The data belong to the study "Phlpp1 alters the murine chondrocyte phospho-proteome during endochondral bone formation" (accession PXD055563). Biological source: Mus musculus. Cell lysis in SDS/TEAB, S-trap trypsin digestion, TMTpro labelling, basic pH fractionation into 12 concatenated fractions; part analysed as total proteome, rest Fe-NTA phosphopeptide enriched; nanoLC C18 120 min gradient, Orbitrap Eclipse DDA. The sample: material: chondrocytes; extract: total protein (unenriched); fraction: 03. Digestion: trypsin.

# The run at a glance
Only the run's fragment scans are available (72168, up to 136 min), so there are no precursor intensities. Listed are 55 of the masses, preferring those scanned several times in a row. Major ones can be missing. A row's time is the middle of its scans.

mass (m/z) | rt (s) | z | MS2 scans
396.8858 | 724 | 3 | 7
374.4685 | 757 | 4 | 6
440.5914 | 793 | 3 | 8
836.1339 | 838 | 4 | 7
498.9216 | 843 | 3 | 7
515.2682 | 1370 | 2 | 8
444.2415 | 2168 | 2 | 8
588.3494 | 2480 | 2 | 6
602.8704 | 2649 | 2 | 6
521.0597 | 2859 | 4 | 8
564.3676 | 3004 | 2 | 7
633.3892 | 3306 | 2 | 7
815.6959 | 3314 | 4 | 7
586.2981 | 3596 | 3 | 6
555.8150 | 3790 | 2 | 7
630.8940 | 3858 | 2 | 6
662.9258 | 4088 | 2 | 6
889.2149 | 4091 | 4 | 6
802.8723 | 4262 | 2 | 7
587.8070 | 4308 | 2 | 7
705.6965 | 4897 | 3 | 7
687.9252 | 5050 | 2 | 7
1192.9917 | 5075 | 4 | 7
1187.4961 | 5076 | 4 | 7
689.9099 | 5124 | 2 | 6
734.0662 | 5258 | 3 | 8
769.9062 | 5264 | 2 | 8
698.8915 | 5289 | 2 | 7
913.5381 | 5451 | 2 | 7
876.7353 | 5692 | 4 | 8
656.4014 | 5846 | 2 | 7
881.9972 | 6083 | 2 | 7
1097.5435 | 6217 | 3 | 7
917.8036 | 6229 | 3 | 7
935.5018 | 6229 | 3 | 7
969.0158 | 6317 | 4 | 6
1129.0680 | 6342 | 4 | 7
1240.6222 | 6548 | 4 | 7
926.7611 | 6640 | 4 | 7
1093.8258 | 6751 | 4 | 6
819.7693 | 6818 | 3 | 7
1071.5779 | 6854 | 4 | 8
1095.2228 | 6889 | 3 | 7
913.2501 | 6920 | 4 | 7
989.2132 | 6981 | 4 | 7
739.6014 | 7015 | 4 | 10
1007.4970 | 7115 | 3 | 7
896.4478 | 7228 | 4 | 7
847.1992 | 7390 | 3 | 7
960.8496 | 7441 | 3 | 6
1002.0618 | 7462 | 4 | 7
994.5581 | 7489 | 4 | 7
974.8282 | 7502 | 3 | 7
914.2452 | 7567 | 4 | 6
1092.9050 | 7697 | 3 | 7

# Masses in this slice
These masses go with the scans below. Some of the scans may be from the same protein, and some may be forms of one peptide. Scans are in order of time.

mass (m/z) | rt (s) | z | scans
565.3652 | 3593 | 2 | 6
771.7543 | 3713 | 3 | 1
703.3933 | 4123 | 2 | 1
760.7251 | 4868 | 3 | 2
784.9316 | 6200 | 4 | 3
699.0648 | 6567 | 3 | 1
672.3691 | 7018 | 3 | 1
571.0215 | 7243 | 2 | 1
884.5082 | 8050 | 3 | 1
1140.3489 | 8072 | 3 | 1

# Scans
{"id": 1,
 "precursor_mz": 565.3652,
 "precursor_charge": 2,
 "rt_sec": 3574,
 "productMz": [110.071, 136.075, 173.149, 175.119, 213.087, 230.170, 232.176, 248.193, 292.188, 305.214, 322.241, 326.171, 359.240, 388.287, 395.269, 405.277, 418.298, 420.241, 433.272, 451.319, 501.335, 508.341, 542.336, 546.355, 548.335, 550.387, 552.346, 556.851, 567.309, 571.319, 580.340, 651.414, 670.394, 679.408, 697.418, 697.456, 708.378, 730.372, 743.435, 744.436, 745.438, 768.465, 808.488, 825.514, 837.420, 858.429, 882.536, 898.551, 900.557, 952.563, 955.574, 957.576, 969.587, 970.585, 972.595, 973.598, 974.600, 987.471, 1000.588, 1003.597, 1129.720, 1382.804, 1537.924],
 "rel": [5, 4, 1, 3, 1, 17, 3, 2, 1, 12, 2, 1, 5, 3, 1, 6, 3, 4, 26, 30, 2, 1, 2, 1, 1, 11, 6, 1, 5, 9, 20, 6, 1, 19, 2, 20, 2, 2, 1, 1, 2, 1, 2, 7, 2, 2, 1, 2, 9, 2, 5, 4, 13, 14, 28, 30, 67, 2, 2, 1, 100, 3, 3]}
Leading candidate: (+304.21)-AGLRPRR, 0.75 or something unlisted, 0.25
Assignments:
* 175.119 = y1
* 305.214 = cleaved tag
* 405.277 = a2
* 433.272 = b2
* 546.355 = b3
* 556.851 = precursor-NH3++
* 697.456 = y5
* 1129.720 = precursor

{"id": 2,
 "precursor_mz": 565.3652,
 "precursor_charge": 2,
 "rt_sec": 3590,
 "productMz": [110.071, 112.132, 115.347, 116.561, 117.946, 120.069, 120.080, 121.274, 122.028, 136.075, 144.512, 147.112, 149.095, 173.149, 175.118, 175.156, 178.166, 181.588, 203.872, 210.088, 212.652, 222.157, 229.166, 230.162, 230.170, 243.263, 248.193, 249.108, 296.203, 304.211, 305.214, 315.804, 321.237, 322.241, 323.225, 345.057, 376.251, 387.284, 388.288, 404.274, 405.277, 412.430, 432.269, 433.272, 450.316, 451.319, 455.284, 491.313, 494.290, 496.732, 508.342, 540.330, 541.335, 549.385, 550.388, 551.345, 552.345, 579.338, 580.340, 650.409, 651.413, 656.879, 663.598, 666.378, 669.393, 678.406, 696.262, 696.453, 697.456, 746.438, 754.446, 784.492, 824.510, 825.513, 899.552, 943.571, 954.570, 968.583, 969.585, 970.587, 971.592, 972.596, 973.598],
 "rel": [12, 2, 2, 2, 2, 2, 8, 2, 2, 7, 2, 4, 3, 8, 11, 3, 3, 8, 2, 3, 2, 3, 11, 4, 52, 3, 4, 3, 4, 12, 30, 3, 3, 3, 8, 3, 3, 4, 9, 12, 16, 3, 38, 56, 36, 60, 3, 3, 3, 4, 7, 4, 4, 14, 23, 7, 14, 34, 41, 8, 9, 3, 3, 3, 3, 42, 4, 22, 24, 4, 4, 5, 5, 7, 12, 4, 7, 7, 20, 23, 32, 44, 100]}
Leading candidate: (+304.21)-AGLRPRR, 0.70 or something unlisted, 0.30
Assignments:
* 175.118 = y1
* 305.214 = cleaved tag
* 376.251 = b1
* 405.277 = a2
* 433.272 = b2
* 697.456 = y5

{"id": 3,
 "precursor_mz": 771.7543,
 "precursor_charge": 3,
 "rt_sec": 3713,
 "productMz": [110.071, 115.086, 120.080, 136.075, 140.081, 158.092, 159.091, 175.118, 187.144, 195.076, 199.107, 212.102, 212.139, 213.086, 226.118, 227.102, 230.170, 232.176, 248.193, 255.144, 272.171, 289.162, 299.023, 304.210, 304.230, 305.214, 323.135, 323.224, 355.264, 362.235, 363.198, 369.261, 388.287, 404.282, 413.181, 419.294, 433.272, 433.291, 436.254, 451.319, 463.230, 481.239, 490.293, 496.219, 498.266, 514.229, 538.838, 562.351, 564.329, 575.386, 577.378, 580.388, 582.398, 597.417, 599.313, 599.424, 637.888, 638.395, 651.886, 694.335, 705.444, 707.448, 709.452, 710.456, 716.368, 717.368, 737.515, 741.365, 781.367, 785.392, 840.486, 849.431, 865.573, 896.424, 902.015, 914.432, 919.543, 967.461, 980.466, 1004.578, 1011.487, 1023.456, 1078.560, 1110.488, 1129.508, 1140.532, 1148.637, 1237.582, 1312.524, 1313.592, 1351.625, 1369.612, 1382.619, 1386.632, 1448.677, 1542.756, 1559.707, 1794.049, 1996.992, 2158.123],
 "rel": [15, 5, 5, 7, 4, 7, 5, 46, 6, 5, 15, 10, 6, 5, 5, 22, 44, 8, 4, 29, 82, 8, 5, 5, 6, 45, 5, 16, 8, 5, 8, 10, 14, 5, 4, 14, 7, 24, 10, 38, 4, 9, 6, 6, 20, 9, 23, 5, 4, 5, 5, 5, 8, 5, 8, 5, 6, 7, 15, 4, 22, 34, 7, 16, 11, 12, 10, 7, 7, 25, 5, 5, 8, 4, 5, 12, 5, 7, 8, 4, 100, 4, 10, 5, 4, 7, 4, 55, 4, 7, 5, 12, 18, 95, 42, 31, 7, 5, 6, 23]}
Leading candidate: (+304.21)-K(+304.21)QPNPEPEWTPEPR, 0.99
Assignments:
* 158.092 = y1-NH3
* 159.091 = W immonium
* 175.118 = y1
* 255.144 = y2-NH3
* 272.171 = y2
* 305.214 = cleaved tag
* 369.261 = b1++
* 413.181 = PEW internal
* 433.291 = b2++
* 481.239 = y4-NH3
* 498.266 = y4
* 514.229 = PEWT internal
* 538.838 = b4++
* 599.313 = y5
* 651.886 = b6++
* 737.515 = b1
* 785.392 = y6
* 865.573 = b2
* 896.424 = y7-H2O
* 914.432 = y7
* 1011.487 = y8
* 1140.532 = y9
* 1237.582 = y10
* 1351.625 = y11
* 1448.677 = y12
* 1559.707 = y13-NH3

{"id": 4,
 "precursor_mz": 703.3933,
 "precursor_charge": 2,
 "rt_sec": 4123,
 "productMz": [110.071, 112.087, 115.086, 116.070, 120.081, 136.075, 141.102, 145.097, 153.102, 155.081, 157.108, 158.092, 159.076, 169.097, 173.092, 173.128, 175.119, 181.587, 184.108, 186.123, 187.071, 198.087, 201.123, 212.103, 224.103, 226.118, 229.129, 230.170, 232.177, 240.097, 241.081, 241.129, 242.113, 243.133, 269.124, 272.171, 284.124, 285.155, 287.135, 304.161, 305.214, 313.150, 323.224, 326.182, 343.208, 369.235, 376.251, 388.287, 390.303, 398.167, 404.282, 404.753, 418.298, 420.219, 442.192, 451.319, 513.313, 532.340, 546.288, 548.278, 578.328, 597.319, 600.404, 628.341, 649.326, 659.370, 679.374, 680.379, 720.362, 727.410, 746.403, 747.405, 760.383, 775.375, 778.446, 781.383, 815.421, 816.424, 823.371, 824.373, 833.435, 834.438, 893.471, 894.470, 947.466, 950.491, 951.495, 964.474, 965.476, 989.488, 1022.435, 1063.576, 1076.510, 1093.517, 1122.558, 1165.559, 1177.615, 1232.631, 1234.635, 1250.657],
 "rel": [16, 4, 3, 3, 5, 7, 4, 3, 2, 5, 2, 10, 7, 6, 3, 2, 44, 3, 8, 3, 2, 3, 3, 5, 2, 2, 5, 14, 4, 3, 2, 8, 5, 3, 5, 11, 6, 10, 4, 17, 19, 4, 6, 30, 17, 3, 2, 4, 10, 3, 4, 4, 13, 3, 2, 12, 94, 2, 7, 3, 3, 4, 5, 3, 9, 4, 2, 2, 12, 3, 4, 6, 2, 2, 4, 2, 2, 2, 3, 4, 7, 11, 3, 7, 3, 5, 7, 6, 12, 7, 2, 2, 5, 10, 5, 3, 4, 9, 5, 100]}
Leading candidate: (+304.21)-IC(+57.02)TVDGIPAR, 0.99
Assignments:
* 112.087 = R-NH3 immonium
* 157.108 = y1-H2O
* 158.092 = y1-NH3
* 175.119 = y1
* 229.129 = y2-NH3
* 305.214 = cleaved tag
* 326.182 = y3-NH3
* 343.208 = y3
* 390.303 = a1
* 418.298 = b1
* 513.313 = y5
* 578.328 = b2
* 628.341 = y6
* 679.374 = b3
* 727.410 = y7
* 778.446 = b4
* 893.471 = b5
* 950.491 = b6
* 1063.576 = b7

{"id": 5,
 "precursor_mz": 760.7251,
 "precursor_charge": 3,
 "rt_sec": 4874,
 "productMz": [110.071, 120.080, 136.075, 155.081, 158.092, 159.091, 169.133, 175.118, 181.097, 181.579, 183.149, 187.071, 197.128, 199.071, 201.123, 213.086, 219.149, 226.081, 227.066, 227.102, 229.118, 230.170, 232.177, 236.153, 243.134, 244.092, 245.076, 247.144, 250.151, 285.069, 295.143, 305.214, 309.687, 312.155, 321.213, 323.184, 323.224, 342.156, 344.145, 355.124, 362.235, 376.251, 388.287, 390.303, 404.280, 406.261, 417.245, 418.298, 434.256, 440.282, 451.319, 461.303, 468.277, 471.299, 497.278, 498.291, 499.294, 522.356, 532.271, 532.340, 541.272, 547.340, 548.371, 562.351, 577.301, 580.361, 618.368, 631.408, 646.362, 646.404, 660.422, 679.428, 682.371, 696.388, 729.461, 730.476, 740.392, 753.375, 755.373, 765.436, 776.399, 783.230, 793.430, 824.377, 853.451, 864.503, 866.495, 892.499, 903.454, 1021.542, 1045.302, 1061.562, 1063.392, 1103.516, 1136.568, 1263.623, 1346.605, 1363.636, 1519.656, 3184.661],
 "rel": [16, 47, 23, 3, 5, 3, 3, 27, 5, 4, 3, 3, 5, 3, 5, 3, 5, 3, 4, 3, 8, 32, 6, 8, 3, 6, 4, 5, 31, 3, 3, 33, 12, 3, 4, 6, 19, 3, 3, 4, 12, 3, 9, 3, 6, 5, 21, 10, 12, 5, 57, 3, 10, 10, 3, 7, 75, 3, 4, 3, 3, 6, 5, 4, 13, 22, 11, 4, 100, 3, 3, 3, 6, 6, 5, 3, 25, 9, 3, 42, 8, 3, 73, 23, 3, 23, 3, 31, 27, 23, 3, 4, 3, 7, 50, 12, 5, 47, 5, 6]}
Leading candidate: (+304.21)-GHFFVEDQIYC(+57.02)EK(+304.21), 0.99
Assignments:
* 110.071 = H immonium
* 120.080 = F immonium
* 136.075 = Y immonium
* 201.123 = VE-CO internal
* 219.149 = FV-CO internal
* 227.066 = ED-H2O internal
* 229.118 = VE internal
* 244.092 = DQ internal
* 245.076 = ED internal
* 247.144 = FV internal
* 250.151 = b2++
* 295.143 = FF internal
* 305.214 = cleaved tag
* 344.145 = VED internal
* 362.235 = b1
* 451.319 = y1
* 471.299 = a2
* 499.294 = b2
* 562.351 = y2-H2O
* 580.361 = y2
* 618.368 = a3
* 646.362 = b3
* 740.392 = y3
* 765.436 = a4
* 793.430 = b4
* 864.503 = a5
* 892.499 = b5
* 903.454 = y4
* 1021.542 = b6
* 1136.568 = b7

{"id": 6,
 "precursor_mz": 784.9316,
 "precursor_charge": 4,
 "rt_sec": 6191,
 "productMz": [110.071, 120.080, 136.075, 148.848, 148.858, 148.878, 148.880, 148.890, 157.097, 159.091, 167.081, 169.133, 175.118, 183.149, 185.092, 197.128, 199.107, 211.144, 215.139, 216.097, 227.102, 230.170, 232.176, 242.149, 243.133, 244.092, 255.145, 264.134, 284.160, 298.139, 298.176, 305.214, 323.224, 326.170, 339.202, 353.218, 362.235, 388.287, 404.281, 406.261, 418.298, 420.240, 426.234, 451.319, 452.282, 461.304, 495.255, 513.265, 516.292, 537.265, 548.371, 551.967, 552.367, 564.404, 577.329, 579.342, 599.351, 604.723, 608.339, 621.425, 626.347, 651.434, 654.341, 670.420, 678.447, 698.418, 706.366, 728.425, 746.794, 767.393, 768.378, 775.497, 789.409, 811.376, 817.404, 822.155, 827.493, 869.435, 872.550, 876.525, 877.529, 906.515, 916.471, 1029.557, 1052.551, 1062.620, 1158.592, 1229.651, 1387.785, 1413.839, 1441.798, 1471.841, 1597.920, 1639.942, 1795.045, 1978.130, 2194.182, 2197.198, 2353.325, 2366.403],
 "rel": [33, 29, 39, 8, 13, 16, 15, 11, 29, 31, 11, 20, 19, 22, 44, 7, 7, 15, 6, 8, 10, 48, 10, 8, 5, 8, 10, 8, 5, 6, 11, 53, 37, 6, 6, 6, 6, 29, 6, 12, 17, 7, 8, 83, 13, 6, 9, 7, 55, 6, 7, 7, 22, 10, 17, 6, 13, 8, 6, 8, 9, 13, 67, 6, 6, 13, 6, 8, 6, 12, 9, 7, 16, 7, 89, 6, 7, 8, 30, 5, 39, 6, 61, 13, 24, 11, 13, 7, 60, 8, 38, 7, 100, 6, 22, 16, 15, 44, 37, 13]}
Leading candidate: (+304.21)-GYEYVLEPSPVPLPLDRPQETK(+304.21) via the M+1 peak, 0.90
Assignments:
* 136.075 = Y immonium
* 284.160 = SPV internal
* 305.214 = cleaved tag
* 326.170 = PLD internal
* 362.235 = b1
* 451.319 = y1
* 552.367 = y2
* 626.347 = a3
* 654.341 = b3
* 789.409 = a4
* 817.404 = b4
* 906.515 = y5
* 916.471 = b5
* 1029.557 = b6
* 1062.620 = y6
* 1158.592 = b7
* 1387.785 = y9
* 1597.920 = y11
* 1978.130 = y15

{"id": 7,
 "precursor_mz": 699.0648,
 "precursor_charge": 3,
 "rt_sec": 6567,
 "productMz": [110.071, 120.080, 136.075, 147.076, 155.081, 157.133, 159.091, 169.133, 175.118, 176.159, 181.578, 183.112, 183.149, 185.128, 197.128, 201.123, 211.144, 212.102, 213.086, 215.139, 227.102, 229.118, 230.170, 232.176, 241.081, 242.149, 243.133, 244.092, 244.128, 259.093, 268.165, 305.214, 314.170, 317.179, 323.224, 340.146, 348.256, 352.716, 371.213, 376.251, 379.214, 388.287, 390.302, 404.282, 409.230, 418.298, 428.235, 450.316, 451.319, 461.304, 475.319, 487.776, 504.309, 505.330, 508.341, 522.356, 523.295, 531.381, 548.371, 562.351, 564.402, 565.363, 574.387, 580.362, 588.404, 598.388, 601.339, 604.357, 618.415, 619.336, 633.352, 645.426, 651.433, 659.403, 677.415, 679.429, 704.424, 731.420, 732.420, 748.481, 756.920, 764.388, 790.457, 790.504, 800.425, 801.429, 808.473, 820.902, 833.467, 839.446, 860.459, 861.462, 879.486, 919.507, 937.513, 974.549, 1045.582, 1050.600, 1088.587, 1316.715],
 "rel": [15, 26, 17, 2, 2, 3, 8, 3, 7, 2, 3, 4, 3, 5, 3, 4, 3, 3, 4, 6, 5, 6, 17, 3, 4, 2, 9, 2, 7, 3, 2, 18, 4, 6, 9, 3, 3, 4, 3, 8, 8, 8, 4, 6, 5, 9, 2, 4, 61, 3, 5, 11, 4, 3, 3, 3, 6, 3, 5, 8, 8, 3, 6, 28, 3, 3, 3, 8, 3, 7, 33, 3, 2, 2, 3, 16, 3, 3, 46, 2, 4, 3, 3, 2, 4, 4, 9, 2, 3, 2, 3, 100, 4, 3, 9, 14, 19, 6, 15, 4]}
Leading candidate: (+304.21)-AQEVELALEEVEK(+304.21), 0.99
Assignments:
* 157.133 = LA-CO internal
* 185.128 = LA internal
* 201.123 = EV-CO internal
* 215.139 = EL-CO internal
* 229.118 = EV internal
* 241.081 = EE-H2O internal
* 243.133 = EL internal
* 259.093 = EE internal
* 305.214 = cleaved tag
* 314.170 = ELA internal
* 348.256 = a1
* 376.251 = b1
* 451.319 = y1
* 504.309 = b2
* 562.351 = y2-H2O
* 580.362 = y2
* 633.352 = b3
* 679.429 = y3
* 704.424 = a4
* 732.420 = b4
* 790.457 = y4-H2O
* 808.473 = y4
* 833.467 = a5
* 861.462 = b5
* 919.507 = y5-H2O
* 937.513 = y5
* 974.549 = b6
* 1045.582 = b7
* 1050.600 = y6

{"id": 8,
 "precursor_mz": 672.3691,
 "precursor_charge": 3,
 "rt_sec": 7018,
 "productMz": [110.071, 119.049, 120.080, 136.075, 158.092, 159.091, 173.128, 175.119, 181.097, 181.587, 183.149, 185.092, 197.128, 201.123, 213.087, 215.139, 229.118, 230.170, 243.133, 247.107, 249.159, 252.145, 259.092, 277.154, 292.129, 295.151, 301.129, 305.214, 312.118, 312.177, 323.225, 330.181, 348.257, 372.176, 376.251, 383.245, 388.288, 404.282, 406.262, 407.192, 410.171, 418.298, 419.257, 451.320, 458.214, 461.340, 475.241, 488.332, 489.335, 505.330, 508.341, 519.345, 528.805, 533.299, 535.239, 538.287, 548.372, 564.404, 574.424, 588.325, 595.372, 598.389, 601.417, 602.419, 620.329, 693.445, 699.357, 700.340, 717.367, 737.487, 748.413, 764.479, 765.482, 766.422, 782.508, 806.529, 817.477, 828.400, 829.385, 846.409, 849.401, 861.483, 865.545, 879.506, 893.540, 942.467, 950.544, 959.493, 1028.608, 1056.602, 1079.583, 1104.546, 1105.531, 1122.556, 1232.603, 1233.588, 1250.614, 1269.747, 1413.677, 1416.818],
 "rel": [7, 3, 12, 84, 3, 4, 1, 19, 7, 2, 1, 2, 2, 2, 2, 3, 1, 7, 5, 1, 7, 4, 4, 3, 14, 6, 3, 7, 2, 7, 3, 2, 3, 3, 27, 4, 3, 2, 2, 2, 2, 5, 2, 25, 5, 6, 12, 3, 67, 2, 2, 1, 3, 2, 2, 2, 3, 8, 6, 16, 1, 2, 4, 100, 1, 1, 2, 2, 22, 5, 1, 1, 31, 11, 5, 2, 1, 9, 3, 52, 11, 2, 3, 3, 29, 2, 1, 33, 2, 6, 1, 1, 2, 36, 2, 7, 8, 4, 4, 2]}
Leading candidate: (+304.21)-AIIYQYIEEIYHR, 0.99
Assignments:
* 110.071 = H immonium
* 136.075 = Y immonium
* 158.092 = y1-NH3
* 175.119 = y1
* 215.139 = IE-CO internal
* 243.133 = IE internal
* 249.159 = IY-CO internal
* 259.092 = EE internal
* 277.154 = IY internal
* 292.129 = YQ internal
* 295.151 = y2-NH3
* 301.129 = YH internal
* 305.214 = cleaved tag
* 312.177 = y2
* 348.257 = a1
* 372.176 = IEE internal
* 376.251 = b1
* 458.214 = y3-NH3
* 461.340 = a2
* 475.241 = y3
* 489.335 = b2
* 535.239 = YIEE internal
* 574.424 = a3
* 588.325 = y4
* 602.419 = b3
* 699.357 = y5-H2O
* 700.340 = y5-NH3
* 717.367 = y5
* 737.487 = a4
* 765.482 = b4
* 828.400 = y6-H2O
* 829.385 = y6-NH3
* 846.409 = y6
* 865.545 = a5
* 893.540 = b5
* 942.467 = y7-NH3
* 959.493 = y7
* 1028.608 = a6
* 1056.602 = b6
* 1104.546 = y8-H2O
* 1105.531 = y8-NH3
* 1122.556 = y8
* 1232.603 = y9-H2O
* 1233.588 = y9-NH3
* 1250.614 = y9
* 1413.677 = y10

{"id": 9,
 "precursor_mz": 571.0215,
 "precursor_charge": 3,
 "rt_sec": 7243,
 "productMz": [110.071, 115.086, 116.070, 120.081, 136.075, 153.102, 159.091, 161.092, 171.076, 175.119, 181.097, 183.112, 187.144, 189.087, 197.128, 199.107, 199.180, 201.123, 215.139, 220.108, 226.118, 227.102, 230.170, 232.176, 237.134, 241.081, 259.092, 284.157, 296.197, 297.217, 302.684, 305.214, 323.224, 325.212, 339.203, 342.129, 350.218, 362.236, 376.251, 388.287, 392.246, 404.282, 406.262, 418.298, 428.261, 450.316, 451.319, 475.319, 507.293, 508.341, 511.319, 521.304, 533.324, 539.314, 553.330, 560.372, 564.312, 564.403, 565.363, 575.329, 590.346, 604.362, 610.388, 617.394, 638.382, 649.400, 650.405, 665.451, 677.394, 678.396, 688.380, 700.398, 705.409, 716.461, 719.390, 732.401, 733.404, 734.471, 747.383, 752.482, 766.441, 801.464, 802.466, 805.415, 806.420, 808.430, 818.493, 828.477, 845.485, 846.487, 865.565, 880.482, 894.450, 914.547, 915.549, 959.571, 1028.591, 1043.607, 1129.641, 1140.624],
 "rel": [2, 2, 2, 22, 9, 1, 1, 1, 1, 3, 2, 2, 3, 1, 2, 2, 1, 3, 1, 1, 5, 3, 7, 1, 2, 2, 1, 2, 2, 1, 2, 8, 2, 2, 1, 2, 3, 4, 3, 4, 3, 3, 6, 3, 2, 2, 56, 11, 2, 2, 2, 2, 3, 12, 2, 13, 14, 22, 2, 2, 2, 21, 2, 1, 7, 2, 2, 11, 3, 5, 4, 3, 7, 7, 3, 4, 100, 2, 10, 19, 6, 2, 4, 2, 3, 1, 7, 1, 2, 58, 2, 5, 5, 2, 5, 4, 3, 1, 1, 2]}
Leading candidate: (+304.21)-GLEELISTLK(+304.21), 0.99
Assignments:
* 161.092 = ST-CO internal
* 171.076 = ST-H2O internal
* 183.112 = IS-H2O internal
* 187.144 = TL-CO internal
* 189.087 = ST internal
* 197.128 = TL-H2O internal
* 201.123 = IS internal
* 215.139 = TL internal
* 241.081 = EE-H2O internal
* 259.092 = EE internal
* 305.214 = cleaved tag
* 362.236 = b1
* 451.319 = y1
* 475.319 = b2
* 564.403 = y2
* 604.362 = b3
* 665.451 = y3
* 705.409 = a4
* 733.404 = b4
* 734.471 = y4-H2O
* 752.482 = y4
* 818.493 = a5
* 828.477 = b5-H2O
* 846.487 = b5
* 865.565 = y5
* 959.571 = b6
* 1028.591 = b7-H2O
* 1129.641 = b8-H2O

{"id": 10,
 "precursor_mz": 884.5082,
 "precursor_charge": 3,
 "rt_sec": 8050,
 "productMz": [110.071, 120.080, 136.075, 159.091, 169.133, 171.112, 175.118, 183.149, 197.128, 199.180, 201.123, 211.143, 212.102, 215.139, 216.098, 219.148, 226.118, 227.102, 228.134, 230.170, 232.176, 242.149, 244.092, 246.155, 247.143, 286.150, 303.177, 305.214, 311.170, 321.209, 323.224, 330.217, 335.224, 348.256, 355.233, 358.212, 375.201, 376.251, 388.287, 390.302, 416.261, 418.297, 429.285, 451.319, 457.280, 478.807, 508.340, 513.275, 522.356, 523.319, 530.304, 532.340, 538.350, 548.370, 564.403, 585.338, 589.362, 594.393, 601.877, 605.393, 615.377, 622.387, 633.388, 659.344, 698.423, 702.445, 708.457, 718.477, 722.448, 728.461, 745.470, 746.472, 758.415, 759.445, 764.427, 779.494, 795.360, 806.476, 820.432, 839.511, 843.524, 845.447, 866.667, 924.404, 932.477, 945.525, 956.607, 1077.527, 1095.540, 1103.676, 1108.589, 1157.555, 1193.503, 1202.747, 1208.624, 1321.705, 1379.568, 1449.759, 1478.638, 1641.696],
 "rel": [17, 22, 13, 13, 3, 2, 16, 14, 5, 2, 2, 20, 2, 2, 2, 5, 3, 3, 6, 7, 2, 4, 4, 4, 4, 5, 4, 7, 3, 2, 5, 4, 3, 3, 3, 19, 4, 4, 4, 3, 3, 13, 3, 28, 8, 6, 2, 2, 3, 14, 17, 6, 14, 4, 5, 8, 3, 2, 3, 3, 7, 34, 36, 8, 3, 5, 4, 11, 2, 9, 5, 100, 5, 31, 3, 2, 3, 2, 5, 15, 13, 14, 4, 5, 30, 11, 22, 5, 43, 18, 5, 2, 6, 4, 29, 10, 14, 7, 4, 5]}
Leading candidate: (+304.21)-LNTIPLFVQLLYSSVENIQR, 0.99
Assignments:
* 120.080 = F immonium
* 136.075 = Y immonium
* 175.118 = y1
* 183.149 = IP-CO internal
* 197.128 = TI-H2O internal
* 211.143 = IP internal
* 215.139 = TI internal
* 216.098 = NT internal
* 219.148 = FV-CO internal
* 228.134 = VQ internal
* 242.149 = QL internal
* 244.092 = EN internal
* 247.143 = FV internal
* 286.150 = y2-NH3
* 303.177 = y2
* 305.214 = cleaved tag
* 355.233 = QLL internal
* 358.212 = PLF internal
* 375.201 = FVQ internal
* 390.302 = a1
* 416.261 = y3
* 418.297 = b1
* 457.280 = PLFV internal
* 513.275 = y4-NH3
* 530.304 = y4
* 532.340 = b2
* 585.338 = PLFVQ internal
* 605.393 = a3
* 615.377 = b3-H2O
* 633.388 = b3
* 659.344 = y5
* 698.423 = PLFVQL internal
* 718.477 = a4
* 728.461 = b4-H2O
* 746.472 = b4
* 758.415 = y6
* 843.524 = b5
* 845.447 = y7
* 932.477 = y8
* 956.607 = b6
* 1077.527 = y9-H2O
* 1095.540 = y9
* 1103.676 = b7
* 1202.747 = b8
* 1208.624 = y10
* 1321.705 = y11
* 1449.759 = y12

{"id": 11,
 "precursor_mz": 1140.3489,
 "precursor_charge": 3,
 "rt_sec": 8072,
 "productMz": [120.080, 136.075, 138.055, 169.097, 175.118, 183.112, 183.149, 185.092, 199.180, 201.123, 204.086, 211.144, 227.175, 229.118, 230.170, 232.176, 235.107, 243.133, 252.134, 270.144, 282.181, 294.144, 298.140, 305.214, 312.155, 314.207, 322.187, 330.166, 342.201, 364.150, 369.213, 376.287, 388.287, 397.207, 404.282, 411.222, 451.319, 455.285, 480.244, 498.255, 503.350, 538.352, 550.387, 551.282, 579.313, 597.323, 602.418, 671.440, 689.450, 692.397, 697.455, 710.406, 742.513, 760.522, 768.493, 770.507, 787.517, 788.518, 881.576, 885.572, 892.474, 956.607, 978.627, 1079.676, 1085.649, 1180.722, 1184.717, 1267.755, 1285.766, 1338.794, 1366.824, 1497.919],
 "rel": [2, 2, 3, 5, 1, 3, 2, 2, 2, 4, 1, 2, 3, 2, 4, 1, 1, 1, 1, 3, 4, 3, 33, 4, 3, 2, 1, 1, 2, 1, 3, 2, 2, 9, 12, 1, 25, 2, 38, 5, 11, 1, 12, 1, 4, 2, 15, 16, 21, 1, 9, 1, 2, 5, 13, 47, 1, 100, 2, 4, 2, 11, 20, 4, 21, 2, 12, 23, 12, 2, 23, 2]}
Leading candidate: (+304.21)-VVVSVPAEVTVILLDIEGTTTPIAFVK(+304.21), 0.99
Assignments:
* 120.080 = F immonium
* 169.097 = PA internal
* 183.112 = VT-H2O internal
* 183.149 = PI-CO internal
* 199.180 = IL-CO internal
* 201.123 = VT internal
* 211.144 = PI internal
* 227.175 = IL internal
* 229.118 = EV internal
* 243.133 = IE internal
* 282.181 = PIA internal
* 298.140 = PAE internal
* 305.214 = cleaved tag
* 312.155 = EVT-H2O internal
* 314.207 = TVI internal
* 330.166 = EVT internal
* 342.201 = LLD internal
* 376.287 = a1
* 397.207 = VPAE internal
* 404.282 = b1
* 451.319 = y1
* 455.285 = ILLD internal
* 498.255 = PAEVT internal
* 503.350 = b2
* 550.387 = y2
* 597.323 = PAEVTV internal
* 602.418 = b3
* 671.440 = b4-H2O
* 689.450 = b4
* 697.455 = y3
* 760.522 = a5
* 768.493 = y4
* 770.507 = b5-H2O
* 788.518 = b5
* 881.576 = y5
* 885.572 = b6
* 956.607 = b7
* 978.627 = y6
* 1079.676 = y7
* 1085.649 = b8
* 1180.722 = y8
* 1184.717 = b9
* 1285.766 = b10
* 1338.794 = y10
* 1366.824 = b11-H2O
* 1497.919 = b12

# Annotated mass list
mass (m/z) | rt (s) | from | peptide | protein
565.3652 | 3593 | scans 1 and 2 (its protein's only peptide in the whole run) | (+304.21)-AGLRPRR (uncertain) | Rcc1l, if the peptide is right (rests on one peptide)
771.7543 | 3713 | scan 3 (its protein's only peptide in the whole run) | (+304.21)-K(+304.21)QPNPEPEWTPEPR | Prrc2b (rests on one peptide)
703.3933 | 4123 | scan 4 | (+304.21)-IC(+57.02)TVDGIPAR | Rras
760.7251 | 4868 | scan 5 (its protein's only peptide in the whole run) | (+304.21)-GHFFVEDQIYC(+57.02)EK(+304.21) | Pdlim1 (rests on one peptide)
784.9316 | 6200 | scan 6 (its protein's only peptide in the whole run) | (+304.21)-GYEYVLEPSPVPLPLDRPQETK(+304.21) via the M+1 peak | Rcc1l (rests on one peptide)
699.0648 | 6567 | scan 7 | (+304.21)-AQEVELALEEVEK(+304.21) | Cep290
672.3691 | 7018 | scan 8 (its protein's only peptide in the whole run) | (+304.21)-AIIYQYIEEIYHR | Fdft1 (rests on one peptide)
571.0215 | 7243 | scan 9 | (+304.21)-GLEELISTLK(+304.21) | Cep290
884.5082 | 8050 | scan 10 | (+304.21)-LNTIPLFVQLLYSSVENIQR | Jup
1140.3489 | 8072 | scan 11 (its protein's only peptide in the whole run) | (+304.21)-VVVSVPAEVTVILLDIEGTTTPIAFVK(+304.21) | Enoph1 (rests on one peptide)

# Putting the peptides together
- Scans 7 and 9: 2 peptides of Centrosomal protein of 290 kDa (Cep290, Q6A078). These scans cover residues 63-75 and 1321-1330 of its 2472 residues.